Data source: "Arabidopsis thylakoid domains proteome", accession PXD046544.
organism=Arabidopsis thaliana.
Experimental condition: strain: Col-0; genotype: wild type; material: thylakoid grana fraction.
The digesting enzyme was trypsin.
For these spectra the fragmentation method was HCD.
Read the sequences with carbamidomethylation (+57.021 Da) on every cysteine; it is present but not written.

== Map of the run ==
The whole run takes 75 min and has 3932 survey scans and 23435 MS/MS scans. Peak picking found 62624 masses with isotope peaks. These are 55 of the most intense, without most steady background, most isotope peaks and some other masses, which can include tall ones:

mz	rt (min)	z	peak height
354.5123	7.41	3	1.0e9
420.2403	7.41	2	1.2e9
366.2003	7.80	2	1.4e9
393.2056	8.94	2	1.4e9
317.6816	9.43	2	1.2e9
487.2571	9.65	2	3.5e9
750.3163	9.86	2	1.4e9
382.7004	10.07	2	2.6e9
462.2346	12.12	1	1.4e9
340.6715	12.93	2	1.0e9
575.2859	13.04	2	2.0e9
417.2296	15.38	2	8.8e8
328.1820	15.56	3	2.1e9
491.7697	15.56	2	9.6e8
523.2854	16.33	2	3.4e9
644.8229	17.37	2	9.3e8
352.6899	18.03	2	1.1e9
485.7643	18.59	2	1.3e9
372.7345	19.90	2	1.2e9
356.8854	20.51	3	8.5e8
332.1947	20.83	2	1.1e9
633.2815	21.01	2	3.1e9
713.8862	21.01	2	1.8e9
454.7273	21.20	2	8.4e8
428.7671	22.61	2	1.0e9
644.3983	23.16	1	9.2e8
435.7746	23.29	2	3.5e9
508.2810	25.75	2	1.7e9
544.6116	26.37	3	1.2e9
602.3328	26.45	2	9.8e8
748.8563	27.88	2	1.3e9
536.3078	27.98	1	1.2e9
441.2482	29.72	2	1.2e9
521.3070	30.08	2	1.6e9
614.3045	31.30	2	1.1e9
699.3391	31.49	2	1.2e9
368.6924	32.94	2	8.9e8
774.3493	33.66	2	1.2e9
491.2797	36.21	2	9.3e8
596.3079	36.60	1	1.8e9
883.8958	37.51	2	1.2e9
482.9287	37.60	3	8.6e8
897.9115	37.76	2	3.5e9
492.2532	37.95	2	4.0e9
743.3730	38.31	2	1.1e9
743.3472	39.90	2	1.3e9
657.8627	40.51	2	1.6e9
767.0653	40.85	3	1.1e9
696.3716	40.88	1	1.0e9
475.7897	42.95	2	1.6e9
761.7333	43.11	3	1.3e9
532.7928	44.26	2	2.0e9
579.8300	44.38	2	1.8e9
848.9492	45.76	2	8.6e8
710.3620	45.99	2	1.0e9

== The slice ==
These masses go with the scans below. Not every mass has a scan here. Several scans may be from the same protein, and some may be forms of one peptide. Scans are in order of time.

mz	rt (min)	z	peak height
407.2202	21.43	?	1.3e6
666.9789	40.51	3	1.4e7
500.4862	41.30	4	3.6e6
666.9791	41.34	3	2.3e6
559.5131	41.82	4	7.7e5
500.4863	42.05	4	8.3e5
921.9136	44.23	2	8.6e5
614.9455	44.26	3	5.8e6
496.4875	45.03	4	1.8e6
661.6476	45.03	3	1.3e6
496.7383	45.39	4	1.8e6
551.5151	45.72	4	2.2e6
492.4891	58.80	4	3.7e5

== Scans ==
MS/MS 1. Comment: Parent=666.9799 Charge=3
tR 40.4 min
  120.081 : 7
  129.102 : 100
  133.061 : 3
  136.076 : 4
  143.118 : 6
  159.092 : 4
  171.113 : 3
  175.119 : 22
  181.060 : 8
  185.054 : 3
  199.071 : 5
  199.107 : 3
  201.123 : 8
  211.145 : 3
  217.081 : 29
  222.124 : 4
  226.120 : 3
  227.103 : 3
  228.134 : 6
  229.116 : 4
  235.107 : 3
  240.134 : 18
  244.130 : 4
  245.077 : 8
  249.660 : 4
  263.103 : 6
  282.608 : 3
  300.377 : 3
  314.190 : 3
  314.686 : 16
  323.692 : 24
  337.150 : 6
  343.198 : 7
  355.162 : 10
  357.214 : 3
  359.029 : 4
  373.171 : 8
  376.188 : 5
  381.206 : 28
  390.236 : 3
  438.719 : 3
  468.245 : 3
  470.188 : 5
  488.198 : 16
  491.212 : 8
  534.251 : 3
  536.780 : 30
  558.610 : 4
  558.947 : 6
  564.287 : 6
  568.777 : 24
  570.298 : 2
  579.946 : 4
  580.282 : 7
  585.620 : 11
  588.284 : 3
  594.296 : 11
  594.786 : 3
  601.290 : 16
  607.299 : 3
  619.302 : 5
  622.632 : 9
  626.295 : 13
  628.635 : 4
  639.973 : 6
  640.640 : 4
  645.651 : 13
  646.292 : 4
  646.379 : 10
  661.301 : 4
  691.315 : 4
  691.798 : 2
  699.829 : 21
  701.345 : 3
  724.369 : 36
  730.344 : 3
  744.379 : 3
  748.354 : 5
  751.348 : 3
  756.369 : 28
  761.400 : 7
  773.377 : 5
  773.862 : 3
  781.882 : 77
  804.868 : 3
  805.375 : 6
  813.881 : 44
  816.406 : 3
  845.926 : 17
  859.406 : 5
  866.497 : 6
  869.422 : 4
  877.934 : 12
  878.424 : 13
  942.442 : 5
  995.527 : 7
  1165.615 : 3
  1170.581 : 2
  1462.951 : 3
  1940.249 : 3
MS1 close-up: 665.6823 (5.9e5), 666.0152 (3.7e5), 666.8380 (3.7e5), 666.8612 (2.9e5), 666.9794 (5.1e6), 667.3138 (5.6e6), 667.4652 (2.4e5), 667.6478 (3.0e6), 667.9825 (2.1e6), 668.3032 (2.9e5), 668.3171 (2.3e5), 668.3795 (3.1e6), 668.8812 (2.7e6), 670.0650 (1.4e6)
Hits:
1) DEKDLFDIM[Oxidation]DDW[Oxidation]LRR, 75%
Protein: Photosystem II D2 protein (psbD, P56761), if the peptide is right
Peaks accounted for: 175.119 -> y1, 646.379 -> y4, 323.692 -> y4^2+, 761.400 -> y5, 381.206 -> y5^2+, 438.719 -> y6^2+, 568.777 -> y8^2+, 626.295 -> y9^2+, 699.829 -> y10^2+, 756.369 -> y11^2+, 813.881 -> y12^2+, 877.934 -> y13^2+, 585.620 -> y13^3+, 942.442 -> y14^2+, 628.635 -> y14^3+, 245.077 -> b2, 373.171 -> b3, 488.198 -> b4, 748.354 -> b6, 314.190 -> y2-17, 744.379 -> y5-17, 859.406 -> y6-17, 536.780 -> y8-64^2+, 594.296 -> y9-64^2+, 691.315 -> y10-17^2+, 724.369 -> y11-64^2+, 781.882 -> y12-64^2+, 804.868 -> y12-18^2+, 805.375 -> y12-17^2+, 845.926 -> y13-64^2+, 869.422 -> y13-17^2+, 355.162 -> b3-18, 470.188 -> b4-18, 730.344 -> b6-18, 217.081 -> a2, 661.301 -> p-17^3+, 357.214 -> int. KDL, 376.188 -> int. DLF, 491.212 -> int. DLFD, 120.081 -> Imm-F, 159.092 -> Imm-W

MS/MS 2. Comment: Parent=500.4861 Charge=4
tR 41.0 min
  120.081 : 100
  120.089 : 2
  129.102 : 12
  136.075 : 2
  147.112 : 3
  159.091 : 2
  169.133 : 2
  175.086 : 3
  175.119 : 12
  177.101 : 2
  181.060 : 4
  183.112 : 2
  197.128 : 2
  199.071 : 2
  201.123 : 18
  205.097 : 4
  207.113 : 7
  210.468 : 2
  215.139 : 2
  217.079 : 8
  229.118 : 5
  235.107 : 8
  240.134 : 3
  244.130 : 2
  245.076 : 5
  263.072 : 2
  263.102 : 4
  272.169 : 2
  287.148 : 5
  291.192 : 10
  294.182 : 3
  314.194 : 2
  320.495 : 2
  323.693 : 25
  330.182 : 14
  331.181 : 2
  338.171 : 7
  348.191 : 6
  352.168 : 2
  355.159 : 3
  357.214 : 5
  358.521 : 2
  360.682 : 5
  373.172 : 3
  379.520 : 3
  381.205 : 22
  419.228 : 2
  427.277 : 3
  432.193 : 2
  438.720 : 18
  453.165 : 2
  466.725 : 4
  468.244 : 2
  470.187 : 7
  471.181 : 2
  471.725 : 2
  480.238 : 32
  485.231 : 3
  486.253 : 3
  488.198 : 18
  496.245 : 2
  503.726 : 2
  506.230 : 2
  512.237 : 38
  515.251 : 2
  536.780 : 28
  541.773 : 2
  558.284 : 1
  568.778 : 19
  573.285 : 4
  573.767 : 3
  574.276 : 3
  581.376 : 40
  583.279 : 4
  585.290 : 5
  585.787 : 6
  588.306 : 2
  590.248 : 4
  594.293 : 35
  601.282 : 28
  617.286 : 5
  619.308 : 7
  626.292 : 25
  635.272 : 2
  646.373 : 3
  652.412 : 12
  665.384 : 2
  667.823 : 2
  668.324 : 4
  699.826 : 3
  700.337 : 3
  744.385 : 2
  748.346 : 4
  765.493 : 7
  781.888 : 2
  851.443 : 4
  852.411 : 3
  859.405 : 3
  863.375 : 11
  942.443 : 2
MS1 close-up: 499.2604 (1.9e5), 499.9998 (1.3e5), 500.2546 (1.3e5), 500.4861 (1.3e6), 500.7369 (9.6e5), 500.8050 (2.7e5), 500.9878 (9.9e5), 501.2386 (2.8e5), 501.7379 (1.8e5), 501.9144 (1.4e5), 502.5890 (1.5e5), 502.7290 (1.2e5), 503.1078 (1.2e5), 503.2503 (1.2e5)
Hits:
1) DEKDLFDIM[Oxidation]DDW[Oxidation]LRR, 75%
Protein: Photosystem II D2 protein (psbD, P56761), if the peptide is right
Peaks accounted for: 175.119 -> y1, 646.373 -> y4, 323.693 -> y4^2+, 381.205 -> y5^2+, 438.720 -> y6^2+, 512.237 -> y7^2+, 568.778 -> y8^2+, 379.520 -> y8^3+, 626.292 -> y9^2+, 699.826 -> y10^2+, 942.443 -> y14^2+, 471.725 -> y14^4+, 245.076 -> b2, 373.172 -> b3, 488.198 -> b4, 601.282 -> b5, 748.346 -> b6, 863.375 -> b7, 432.193 -> b7^2+, 314.194 -> y2-17, 427.277 -> y3-17, 859.405 -> y6-17, 480.238 -> y7-64^2+, 503.726 -> y7-17^2+, 536.780 -> y8-64^2+, 594.293 -> y9-64^2+, 617.286 -> y9-18^2+, 667.823 -> y10-64^2+, 355.159 -> b3-18, 470.187 -> b4-18, 217.079 -> a2, 573.285 -> a5, 201.123 -> int. DL-28, 229.118 -> int. DL, 235.107 -> int. FD-28, 244.130 -> int. KD, 263.102 -> int. FD, 357.214 -> int. KDL, 486.253 -> int. EKDL, 120.081 -> Imm-F, 159.091 -> Imm-W

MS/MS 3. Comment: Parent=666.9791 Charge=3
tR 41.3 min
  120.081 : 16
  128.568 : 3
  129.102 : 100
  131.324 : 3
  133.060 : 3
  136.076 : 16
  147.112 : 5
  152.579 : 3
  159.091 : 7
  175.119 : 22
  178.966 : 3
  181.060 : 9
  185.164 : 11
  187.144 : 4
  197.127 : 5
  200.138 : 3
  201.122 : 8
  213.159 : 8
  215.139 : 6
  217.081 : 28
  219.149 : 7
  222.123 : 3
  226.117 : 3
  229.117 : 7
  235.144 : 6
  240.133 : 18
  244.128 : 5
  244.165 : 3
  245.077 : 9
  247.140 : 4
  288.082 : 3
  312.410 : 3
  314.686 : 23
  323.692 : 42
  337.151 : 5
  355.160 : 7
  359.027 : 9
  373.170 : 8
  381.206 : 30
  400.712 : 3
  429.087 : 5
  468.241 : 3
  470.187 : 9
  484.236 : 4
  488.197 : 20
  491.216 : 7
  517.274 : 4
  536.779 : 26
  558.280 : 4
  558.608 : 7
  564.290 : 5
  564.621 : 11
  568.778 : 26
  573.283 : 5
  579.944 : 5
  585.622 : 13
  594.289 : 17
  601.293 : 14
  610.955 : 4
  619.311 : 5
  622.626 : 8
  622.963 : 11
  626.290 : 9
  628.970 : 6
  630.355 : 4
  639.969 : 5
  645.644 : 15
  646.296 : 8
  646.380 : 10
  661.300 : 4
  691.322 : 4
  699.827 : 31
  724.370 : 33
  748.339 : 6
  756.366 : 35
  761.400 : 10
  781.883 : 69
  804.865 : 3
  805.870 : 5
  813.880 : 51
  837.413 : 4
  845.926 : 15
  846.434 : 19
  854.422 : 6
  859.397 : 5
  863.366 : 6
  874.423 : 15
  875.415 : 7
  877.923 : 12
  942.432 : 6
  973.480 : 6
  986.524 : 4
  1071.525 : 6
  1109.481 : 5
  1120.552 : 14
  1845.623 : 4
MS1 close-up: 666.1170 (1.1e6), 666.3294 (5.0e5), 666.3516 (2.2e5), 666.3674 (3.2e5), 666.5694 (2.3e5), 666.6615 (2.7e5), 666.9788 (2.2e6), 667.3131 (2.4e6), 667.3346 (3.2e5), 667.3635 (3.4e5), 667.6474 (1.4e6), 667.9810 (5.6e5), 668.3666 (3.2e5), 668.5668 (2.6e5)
Hits:
1) DEKDLFDIM[Oxidation]DDW[Oxidation]LRR, 70%
Protein: Photosystem II D2 protein (psbD, P56761), if the peptide is right
Peaks accounted for: 175.119 -> y1, 646.380 -> y4, 323.692 -> y4^2+, 761.400 -> y5, 381.206 -> y5^2+, 568.778 -> y8^2+, 626.290 -> y9^2+, 699.827 -> y10^2+, 756.366 -> y11^2+, 813.880 -> y12^2+, 877.923 -> y13^2+, 585.622 -> y13^3+, 245.077 -> b2, 373.170 -> b3, 488.197 -> b4, 748.339 -> b6, 863.366 -> b7, 859.397 -> y6-17, 536.779 -> y8-64^2+, 594.289 -> y9-64^2+, 691.322 -> y10-17^2+, 724.370 -> y11-64^2+, 781.883 -> y12-64^2+, 804.865 -> y12-18^2+, 845.926 -> y13-64^2+, 355.160 -> b3-18, 470.187 -> b4-18, 217.081 -> a2, 645.644 -> p-64^3+, 661.300 -> p-17^3+, 491.216 -> int. DLFD, 120.081 -> Imm-F, 159.091 -> Imm-W, 846.434 -> y13-64^2+ M+1

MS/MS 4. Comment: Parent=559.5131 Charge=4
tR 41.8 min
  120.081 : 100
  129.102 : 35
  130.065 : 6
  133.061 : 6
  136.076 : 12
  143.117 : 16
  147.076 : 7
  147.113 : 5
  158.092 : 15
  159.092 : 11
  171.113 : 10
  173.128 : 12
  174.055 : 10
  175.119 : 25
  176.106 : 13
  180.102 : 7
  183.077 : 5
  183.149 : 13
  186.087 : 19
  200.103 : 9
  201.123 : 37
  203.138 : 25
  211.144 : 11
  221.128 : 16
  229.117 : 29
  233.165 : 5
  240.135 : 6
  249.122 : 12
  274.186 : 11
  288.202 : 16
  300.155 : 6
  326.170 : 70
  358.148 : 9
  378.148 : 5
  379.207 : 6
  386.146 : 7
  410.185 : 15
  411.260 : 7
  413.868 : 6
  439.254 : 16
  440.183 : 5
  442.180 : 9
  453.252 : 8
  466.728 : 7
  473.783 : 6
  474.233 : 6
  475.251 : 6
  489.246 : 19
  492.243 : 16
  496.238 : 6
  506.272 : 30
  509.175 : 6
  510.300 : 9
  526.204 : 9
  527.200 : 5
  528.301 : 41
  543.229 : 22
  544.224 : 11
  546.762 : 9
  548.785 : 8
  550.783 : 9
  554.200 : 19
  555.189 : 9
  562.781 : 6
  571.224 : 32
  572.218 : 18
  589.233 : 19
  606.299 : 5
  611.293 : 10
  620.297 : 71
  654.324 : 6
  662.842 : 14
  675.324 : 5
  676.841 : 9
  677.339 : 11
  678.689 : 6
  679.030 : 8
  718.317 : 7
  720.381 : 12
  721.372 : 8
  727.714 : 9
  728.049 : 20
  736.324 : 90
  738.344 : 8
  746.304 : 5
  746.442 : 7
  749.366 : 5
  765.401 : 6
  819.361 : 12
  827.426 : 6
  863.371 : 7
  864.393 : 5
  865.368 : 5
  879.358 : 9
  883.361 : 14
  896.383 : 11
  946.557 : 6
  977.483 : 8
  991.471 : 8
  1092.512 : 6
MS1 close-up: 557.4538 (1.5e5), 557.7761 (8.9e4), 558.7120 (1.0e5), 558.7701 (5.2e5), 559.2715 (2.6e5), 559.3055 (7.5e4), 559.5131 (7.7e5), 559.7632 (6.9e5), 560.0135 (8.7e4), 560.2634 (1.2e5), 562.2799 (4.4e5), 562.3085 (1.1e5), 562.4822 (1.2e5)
Hits:
1) FTKDEKDLFDIM[Oxidation]DDW[Dioxidation]LR, 90%
Protein: Photosystem II D2 protein (psbD, P56761)
Peaks accounted for: 175.119 -> y1, 288.202 -> y2, 506.272 -> y3, 736.324 -> y5, 883.361 -> y6, 442.180 -> y6^2+, 249.122 -> b2, 492.243 -> b4, 864.393 -> b7, 977.483 -> b8, 489.246 -> b8^2+, 562.781 -> b9^2+, 620.297 -> b10^2+, 413.868 -> b10^3+, 676.841 -> b11^2+, 865.368 -> b14^2+, 158.092 -> y1-17, 718.317 -> y5-18, 819.361 -> y6-64, 410.185 -> y6-64^2+, 474.233 -> b4-18, 611.293 -> b10-18^2+, 221.128 -> a2, 120.081 -> Imm-F, 159.092 -> Imm-W, 677.339 -> b11^2+ M+1

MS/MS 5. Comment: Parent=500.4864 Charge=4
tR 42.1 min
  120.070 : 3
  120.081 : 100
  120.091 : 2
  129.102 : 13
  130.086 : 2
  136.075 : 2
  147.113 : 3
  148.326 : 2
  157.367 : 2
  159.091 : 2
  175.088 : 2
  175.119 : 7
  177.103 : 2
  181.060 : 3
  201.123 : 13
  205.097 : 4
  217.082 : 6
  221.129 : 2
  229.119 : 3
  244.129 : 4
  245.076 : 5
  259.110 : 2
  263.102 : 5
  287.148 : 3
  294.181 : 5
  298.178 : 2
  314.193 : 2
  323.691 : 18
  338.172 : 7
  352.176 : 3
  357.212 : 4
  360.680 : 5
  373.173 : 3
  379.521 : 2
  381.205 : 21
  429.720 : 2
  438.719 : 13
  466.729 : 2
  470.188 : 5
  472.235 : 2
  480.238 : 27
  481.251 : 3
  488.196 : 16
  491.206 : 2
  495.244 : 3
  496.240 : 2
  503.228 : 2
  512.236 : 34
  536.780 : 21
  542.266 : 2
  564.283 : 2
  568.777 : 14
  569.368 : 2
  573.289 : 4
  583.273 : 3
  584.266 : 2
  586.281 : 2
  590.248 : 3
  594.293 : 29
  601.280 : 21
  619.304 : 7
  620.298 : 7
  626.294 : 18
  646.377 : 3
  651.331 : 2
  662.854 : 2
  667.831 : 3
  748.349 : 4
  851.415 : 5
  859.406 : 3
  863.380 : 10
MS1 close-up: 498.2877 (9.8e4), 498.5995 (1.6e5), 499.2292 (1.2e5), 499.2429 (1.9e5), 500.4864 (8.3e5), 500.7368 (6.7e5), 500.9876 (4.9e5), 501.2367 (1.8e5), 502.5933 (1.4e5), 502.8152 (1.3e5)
Hits:
1) DEKDLFDIM[Oxidation]DDW[Oxidation]LRR, 75%
Protein: Photosystem II D2 protein (psbD, P56761), if the peptide is right
Peaks accounted for: 175.119 -> y1, 646.377 -> y4, 323.691 -> y4^2+, 381.205 -> y5^2+, 438.719 -> y6^2+, 512.236 -> y7^2+, 568.777 -> y8^2+, 379.521 -> y8^3+, 626.294 -> y9^2+, 245.076 -> b2, 373.173 -> b3, 488.196 -> b4, 601.280 -> b5, 748.349 -> b6, 863.380 -> b7, 314.193 -> y2-17, 859.406 -> y6-17, 480.238 -> y7-64^2+, 503.228 -> y7-18^2+, 536.780 -> y8-64^2+, 594.293 -> y9-64^2+, 470.188 -> b4-18, 583.273 -> b5-18, 217.082 -> a2, 573.289 -> a5, 201.123 -> int. DL-28, 229.119 -> int. DL, 244.129 -> int. KD, 263.102 -> int. FD, 357.212 -> int. KDL, 120.081 -> Imm-F, 159.091 -> Imm-W

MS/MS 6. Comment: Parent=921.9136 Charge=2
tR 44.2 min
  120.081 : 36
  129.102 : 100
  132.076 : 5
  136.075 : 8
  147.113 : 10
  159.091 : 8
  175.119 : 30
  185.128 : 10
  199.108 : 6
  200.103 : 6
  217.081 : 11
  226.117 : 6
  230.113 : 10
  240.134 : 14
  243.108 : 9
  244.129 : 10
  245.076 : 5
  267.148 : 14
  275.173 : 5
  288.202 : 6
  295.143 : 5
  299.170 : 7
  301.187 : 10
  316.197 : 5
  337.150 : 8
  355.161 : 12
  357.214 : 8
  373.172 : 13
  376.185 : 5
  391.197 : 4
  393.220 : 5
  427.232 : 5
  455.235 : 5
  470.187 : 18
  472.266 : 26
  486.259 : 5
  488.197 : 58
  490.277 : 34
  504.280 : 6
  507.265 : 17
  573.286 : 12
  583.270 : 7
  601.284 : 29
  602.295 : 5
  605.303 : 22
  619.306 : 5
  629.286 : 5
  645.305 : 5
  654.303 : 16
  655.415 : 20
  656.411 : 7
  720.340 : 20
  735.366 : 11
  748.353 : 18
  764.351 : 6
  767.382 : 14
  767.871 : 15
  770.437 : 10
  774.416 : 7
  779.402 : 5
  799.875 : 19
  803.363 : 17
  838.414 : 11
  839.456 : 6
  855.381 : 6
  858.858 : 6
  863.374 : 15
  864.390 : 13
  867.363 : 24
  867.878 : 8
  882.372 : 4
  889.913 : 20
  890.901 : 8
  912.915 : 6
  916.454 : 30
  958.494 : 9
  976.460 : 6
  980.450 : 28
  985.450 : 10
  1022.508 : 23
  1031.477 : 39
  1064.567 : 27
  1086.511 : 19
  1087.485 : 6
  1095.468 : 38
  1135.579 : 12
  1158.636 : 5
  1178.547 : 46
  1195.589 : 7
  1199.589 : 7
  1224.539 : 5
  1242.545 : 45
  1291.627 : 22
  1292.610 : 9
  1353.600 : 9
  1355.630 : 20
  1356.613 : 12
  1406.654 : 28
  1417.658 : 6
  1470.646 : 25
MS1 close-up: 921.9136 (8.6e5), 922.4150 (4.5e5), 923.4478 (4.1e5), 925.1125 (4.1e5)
Hits:
1) DEKDLFDIM[Oxidation]DDW[Oxidation]LR, 90%
Protein: Photosystem II D2 protein (psbD, P56761)
Peaks accounted for: 175.119 -> y1, 288.202 -> y2, 490.277 -> y3, 605.303 -> y4, 720.340 -> y5, 867.363 -> y6, 980.450 -> y7, 1095.468 -> y8, 1242.545 -> y9, 1355.630 -> y10, 1470.646 -> y11, 799.875 -> y12^2+, 864.390 -> y13^2+, 245.076 -> b2, 373.172 -> b3, 488.197 -> b4, 601.284 -> b5, 748.353 -> b6, 863.374 -> b7, 976.460 -> b8, 472.266 -> y3-18, 803.363 -> y6-64, 916.454 -> y7-64, 1031.477 -> y8-64, 1178.547 -> y9-64, 1224.539 -> y9-18, 1291.627 -> y10-64, 1406.654 -> y11-64, 855.381 -> y13-18^2+, 355.161 -> b3-18, 470.187 -> b4-18, 583.270 -> b5-18, 217.081 -> a2, 573.286 -> a5, 889.913 -> p-64^2+, 912.915 -> p-18^2+, 357.214 -> int. KDL, 376.185 -> int. DLF, 504.280 -> int. KDLF, 120.081 -> Imm-F, 159.091 -> Imm-W

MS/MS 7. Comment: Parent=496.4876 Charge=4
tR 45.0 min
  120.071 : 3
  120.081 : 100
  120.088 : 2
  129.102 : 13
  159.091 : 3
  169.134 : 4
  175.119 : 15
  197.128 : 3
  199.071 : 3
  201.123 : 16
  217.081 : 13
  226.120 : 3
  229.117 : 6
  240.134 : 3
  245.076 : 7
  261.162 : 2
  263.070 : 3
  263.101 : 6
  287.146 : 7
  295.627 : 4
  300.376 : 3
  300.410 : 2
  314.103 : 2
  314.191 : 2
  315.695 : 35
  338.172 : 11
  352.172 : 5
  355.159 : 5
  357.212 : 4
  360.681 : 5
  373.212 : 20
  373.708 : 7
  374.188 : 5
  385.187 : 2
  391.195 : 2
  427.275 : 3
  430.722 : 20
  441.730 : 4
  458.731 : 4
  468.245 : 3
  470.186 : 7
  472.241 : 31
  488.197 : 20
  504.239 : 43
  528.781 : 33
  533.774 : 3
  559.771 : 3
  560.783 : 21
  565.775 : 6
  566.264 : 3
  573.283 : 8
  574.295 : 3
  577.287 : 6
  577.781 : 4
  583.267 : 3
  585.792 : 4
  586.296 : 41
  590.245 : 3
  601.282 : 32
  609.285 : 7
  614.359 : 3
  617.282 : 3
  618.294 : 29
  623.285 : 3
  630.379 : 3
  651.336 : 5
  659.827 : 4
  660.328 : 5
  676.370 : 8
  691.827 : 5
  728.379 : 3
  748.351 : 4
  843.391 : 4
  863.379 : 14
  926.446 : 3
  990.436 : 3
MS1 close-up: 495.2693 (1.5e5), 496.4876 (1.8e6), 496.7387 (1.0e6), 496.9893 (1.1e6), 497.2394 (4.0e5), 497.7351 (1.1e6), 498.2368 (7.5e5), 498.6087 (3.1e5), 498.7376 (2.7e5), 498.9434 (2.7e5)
Compared with scan 6, this peptide measures about 140.11 Da heavier. Shared peaks include that scan's b2, b4, b5, b6, b7 and y1. Shifted by that mass: that scan's y3 to 630.379 (y4 here).
Hits:
1) DEKDLFDIM[Oxidation]DDWLRR, 99%
Protein: Photosystem II D2 protein (psbD, P56761)
Peaks accounted for: 175.119 -> y1, 630.379 -> y4, 315.695 -> y4^2+, 373.212 -> y5^2+, 430.722 -> y6^2+, 504.239 -> y7^2+, 560.783 -> y8^2+, 374.188 -> y8^3+, 618.294 -> y9^2+, 691.827 -> y10^2+, 245.076 -> b2, 488.197 -> b4, 601.282 -> b5, 748.351 -> b6, 863.379 -> b7, 314.191 -> y2-17, 427.275 -> y3-17, 728.379 -> y5-17, 990.436 -> y7-17, 472.241 -> y7-64^2+, 528.781 -> y8-64^2+, 586.296 -> y9-64^2+, 609.285 -> y9-18^2+, 659.827 -> y10-64^2+, 355.159 -> b3-18, 470.186 -> b4-18, 583.267 -> b5-18, 217.081 -> a2, 573.283 -> a5, 201.123 -> int. DL-28, 229.117 -> int. DL, 261.162 -> int. LF, 263.070 -> int. M[Oxidation]D, 263.101 -> int. FD, 357.212 -> int. KDL, 120.081 -> Imm-F, 159.091 -> Imm-W, 660.328 -> y10-64^2+ M+1

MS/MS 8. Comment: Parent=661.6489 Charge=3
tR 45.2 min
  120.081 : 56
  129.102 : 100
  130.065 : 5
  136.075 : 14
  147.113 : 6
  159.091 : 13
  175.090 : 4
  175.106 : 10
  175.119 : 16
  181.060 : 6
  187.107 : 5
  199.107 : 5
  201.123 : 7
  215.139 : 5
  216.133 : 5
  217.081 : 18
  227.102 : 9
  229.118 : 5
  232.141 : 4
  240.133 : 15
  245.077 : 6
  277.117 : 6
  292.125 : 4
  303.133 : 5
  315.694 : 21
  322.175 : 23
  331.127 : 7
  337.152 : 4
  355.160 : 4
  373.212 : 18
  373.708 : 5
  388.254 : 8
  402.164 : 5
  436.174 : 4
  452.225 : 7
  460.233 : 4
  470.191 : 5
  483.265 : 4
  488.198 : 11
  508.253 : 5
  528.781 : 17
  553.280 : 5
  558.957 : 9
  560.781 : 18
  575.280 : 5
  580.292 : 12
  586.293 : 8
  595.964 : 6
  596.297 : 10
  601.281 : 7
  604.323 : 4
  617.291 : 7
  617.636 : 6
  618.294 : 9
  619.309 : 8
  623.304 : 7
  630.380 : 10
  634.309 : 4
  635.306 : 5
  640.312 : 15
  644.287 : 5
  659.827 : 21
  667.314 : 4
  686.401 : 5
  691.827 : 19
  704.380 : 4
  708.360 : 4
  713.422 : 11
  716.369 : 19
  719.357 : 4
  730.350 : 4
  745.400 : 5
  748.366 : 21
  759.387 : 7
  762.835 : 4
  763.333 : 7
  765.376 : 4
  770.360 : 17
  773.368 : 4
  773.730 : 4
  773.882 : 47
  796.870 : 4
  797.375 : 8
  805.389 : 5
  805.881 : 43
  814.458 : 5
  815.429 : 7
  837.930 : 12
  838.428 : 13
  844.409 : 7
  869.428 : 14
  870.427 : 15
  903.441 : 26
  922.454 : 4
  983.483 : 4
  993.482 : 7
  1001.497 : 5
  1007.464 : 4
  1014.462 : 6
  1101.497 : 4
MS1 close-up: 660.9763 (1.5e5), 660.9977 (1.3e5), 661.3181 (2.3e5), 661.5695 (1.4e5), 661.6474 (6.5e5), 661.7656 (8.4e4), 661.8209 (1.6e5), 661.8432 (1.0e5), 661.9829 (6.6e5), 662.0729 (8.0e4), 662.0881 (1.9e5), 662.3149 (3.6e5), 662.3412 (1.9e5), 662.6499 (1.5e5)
Same neutral mass as scan 7, at another charge and at about the same time. Recurring here: that scan's b5, y1, y4, y4^2+, y5^2+, y8^2+, y9^2+ and y10^2+.
Hits:
1) DEKDLFDIM[Oxidation]DDWLRR, 99%
Protein: Photosystem II D2 protein (psbD, P56761)
Peaks accounted for: 175.119 -> y1, 630.380 -> y4, 315.694 -> y4^2+, 745.400 -> y5, 373.212 -> y5^2+, 1007.464 -> y7, 560.781 -> y8^2+, 618.294 -> y9^2+, 691.827 -> y10^2+, 805.881 -> y12^2+, 580.292 -> y13^3+, 623.304 -> y14^3+, 245.077 -> b2, 488.198 -> b4, 601.281 -> b5, 528.781 -> y8-64^2+, 586.293 -> y9-64^2+, 659.827 -> y10-64^2+, 773.882 -> y12-64^2+, 796.870 -> y12-18^2+, 797.375 -> y12-17^2+, 355.160 -> b3-18, 470.191 -> b4-18, 217.081 -> a2, 640.312 -> p-64^3+, 120.081 -> Imm-F, 159.091 -> Imm-W

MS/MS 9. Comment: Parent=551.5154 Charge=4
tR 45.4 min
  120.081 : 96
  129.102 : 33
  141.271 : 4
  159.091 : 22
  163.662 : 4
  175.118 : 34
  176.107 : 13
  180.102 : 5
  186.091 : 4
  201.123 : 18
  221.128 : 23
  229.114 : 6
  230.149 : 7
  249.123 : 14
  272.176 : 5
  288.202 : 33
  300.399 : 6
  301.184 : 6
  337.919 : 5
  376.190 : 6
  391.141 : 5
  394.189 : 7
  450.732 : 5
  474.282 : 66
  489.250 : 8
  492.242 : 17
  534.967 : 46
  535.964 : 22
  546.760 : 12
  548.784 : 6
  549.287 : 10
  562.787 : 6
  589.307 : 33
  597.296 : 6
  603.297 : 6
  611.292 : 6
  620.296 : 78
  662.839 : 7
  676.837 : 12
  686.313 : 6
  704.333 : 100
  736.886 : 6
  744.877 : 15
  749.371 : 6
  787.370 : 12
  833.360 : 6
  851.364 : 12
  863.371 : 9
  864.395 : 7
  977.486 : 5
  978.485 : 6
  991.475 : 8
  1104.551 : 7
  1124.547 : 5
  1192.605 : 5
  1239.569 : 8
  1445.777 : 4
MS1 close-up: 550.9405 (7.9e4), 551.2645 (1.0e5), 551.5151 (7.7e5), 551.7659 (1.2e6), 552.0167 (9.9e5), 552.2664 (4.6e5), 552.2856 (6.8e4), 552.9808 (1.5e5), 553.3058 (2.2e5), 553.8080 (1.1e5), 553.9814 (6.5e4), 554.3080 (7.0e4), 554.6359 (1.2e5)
Relative to scan 4, this peptide measures about 31.99 Da lighter. The peaks in common include that scan's b7, b8, b8^2+, b9^2+, b10^2+, b11^2+, y1 and y2. Moved by the same mass: scan 4's y3 to 474.282, y5 to 704.333, y6 to 851.364.
Hits:
1) FTKDEKDLFDIM[Oxidation]DDWLR, 99%
Protein: Photosystem II D2 protein (psbD, P56761)
Peaks accounted for: 175.118 -> y1, 288.202 -> y2, 474.282 -> y3, 589.307 -> y4, 704.333 -> y5, 851.364 -> y6, 249.123 -> b2, 492.242 -> b4, 749.371 -> b6, 864.395 -> b7, 977.486 -> b8, 489.250 -> b8^2+, 1124.547 -> b9, 562.787 -> b9^2+, 1239.569 -> b10, 620.296 -> b10^2+, 676.837 -> b11^2+, 686.313 -> y5-18, 787.370 -> y6-64, 833.360 -> y6-18, 611.292 -> b10-18^2+, 221.128 -> a2, 230.149 -> int. TK, 120.081 -> Imm-F, 159.091 -> Imm-W, 978.485 -> b8 M+1

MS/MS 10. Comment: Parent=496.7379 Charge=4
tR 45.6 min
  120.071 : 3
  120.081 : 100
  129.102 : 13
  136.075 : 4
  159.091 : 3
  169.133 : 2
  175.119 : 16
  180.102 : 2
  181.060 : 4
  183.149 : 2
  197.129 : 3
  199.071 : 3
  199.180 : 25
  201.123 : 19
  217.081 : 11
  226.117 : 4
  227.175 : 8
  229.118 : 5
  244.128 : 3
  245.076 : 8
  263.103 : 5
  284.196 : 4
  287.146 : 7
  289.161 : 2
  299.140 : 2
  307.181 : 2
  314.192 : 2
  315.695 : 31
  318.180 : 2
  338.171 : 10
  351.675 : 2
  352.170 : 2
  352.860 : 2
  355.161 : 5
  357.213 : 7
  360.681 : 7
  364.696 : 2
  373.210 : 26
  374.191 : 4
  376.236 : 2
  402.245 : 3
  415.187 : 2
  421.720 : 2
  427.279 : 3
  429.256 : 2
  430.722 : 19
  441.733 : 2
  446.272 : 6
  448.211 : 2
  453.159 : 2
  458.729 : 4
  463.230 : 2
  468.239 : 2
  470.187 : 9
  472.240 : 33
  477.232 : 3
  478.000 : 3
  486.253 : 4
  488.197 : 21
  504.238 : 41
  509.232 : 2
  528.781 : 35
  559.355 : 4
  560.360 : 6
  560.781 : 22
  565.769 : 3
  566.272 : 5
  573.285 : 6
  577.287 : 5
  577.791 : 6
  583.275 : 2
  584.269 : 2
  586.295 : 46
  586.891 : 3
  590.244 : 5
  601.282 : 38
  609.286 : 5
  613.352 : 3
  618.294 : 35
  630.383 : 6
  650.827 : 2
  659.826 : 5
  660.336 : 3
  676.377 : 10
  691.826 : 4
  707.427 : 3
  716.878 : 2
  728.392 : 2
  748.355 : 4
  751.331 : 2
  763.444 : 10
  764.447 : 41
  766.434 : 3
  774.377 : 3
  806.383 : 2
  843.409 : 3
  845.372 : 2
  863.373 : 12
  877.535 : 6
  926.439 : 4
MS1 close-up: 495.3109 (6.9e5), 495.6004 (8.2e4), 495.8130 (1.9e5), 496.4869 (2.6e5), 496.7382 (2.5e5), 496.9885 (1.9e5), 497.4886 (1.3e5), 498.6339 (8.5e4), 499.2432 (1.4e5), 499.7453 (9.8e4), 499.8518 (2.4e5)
Hits:
1) DEKDLFDIM[Oxidation]DDWLRR with an M+1 precursor, 99%
Protein: Photosystem II D2 protein (psbD, P56761)
Peaks accounted for: 175.119 -> y1, 630.383 -> y4, 315.695 -> y4^2+, 373.210 -> y5^2+, 430.722 -> y6^2+, 504.238 -> y7^2+, 560.781 -> y8^2+, 374.191 -> y8^3+, 618.294 -> y9^2+, 691.826 -> y10^2+, 245.076 -> b2, 488.197 -> b4, 601.282 -> b5, 748.355 -> b6, 863.373 -> b7, 314.192 -> y2-17, 427.279 -> y3-17, 613.352 -> y4-17, 307.181 -> y4-17^2+, 364.696 -> y5-17^2+, 843.409 -> y6-17, 421.720 -> y6-18^2+, 472.240 -> y7-64^2+, 528.781 -> y8-64^2+, 586.295 -> y9-64^2+, 609.286 -> y9-18^2+, 659.826 -> y10-64^2+, 355.161 -> b3-18, 470.187 -> b4-18, 583.275 -> b5-18, 845.372 -> b7-18, 217.081 -> a2, 573.285 -> a5, 201.123 -> int. DL-28, 229.118 -> int. DL, 244.128 -> int. KD, 263.103 -> int. FD, 357.213 -> int. KDL, 486.253 -> int. EKDL, 120.081 -> Imm-F, 159.091 -> Imm-W

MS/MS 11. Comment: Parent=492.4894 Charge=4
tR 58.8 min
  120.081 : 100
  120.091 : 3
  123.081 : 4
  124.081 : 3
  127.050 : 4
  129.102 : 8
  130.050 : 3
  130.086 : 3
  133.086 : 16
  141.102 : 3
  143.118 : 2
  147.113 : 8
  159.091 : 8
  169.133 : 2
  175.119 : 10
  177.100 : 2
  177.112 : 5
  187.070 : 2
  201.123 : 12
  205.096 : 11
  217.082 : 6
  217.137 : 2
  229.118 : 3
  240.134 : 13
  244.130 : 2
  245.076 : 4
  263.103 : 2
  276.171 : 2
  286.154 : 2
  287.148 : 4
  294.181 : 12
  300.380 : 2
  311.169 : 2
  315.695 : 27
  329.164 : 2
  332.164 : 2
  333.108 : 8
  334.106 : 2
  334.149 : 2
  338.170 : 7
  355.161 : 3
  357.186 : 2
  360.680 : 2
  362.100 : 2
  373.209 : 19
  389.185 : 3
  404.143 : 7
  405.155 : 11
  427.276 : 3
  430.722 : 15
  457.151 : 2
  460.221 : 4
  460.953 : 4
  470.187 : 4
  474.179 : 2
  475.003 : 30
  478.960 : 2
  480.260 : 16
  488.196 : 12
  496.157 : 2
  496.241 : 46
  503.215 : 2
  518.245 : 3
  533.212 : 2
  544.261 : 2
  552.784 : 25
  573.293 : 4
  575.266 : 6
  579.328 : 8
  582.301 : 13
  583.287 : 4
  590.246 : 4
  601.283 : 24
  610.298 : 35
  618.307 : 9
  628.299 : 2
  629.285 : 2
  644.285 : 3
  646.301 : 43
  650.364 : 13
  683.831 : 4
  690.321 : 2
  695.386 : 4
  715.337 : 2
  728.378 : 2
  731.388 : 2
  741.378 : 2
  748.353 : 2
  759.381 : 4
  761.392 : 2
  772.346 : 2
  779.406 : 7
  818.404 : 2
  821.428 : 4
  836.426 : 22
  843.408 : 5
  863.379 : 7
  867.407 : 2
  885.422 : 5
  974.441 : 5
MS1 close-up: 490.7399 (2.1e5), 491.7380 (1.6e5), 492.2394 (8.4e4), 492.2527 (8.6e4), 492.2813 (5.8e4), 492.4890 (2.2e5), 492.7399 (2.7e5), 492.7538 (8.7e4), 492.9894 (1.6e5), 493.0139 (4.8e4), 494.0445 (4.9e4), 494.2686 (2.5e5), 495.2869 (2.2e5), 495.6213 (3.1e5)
Against scan 7, this peptide measures about 15.99 Da lighter. Shared peaks include that scan's b4, b5, b6, b7, y1, y4^2+, y5^2+ and y6^2+. Moved by the same mass, divided by the ion's charge: scan 7's y7^2+ to 496.241, y8^2+ to 552.784, y9^2+ to 610.298, y10^2+ to 683.831.
Hits:
1) DEKDLFDIMDDWLRR, 99%
Protein: Photosystem II D2 protein (psbD, P56761)
Peaks accounted for: 175.119 -> y1, 315.695 -> y4^2+, 373.209 -> y5^2+, 430.722 -> y6^2+, 496.241 -> y7^2+, 552.784 -> y8^2+, 610.298 -> y9^2+, 683.831 -> y10^2+, 245.076 -> b2, 488.196 -> b4, 601.283 -> b5, 748.353 -> b6, 863.379 -> b7, 427.276 -> y3-17, 728.378 -> y5-17, 843.408 -> y6-17, 974.441 -> y7-17, 355.161 -> b3-18, 470.187 -> b4-18, 217.082 -> a2, 201.123 -> int. DL-28, 229.118 -> int. DL, 244.130 -> int. KD, 263.103 -> int. FD, 362.100 -> int. MDD, 120.081 -> Imm-F, 159.091 -> Imm-W
Apparently also in the isolation window: FGEAVWFK/2 at m/z 492.25, with 147.113 -> y1, 205.096 -> b2, 294.181 -> y2, 480.260 -> y3, 579.328 -> y4, 650.364 -> y5, 690.321 -> b6, 779.406 -> y6, 836.426 -> y7

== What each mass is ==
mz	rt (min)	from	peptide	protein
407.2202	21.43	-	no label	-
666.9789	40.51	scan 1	DEKDLFDIM[Oxidation]DDW[Oxidation]LRR (uncertain)	psbD, if the peptide is right
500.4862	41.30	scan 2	DEKDLFDIM[Oxidation]DDW[Oxidation]LRR (uncertain)	psbD, if the peptide is right
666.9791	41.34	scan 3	DEKDLFDIM[Oxidation]DDW[Oxidation]LRR (uncertain)	psbD, if the peptide is right
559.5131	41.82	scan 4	FTKDEKDLFDIM[Oxidation]DDW[Dioxidation]LR	psbD
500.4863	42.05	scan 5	DEKDLFDIM[Oxidation]DDW[Oxidation]LRR (uncertain)	psbD, if the peptide is right
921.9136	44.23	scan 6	DEKDLFDIM[Oxidation]DDW[Oxidation]LR	psbD
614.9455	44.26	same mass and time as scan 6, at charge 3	DEKDLFDIM[Oxidation]DDW[Oxidation]LR	psbD
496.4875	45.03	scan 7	DEKDLFDIM[Oxidation]DDWLRR	psbD
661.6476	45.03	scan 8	DEKDLFDIM[Oxidation]DDWLRR	psbD
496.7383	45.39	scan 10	DEKDLFDIM[Oxidation]DDWLRR with an M+1 precursor	psbD
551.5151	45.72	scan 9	FTKDEKDLFDIM[Oxidation]DDWLR	psbD
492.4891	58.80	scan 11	DEKDLFDIMDDWLRR	psbD

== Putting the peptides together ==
- Scans 4, 6, 7, 8, 9, 10 and 11: 3 peptides of Photosystem II D2 protein (psbD, P56761). These scans cover residues 8-25 of its 353 residues. Scans 1, 2, 3 and 5 may belong here too.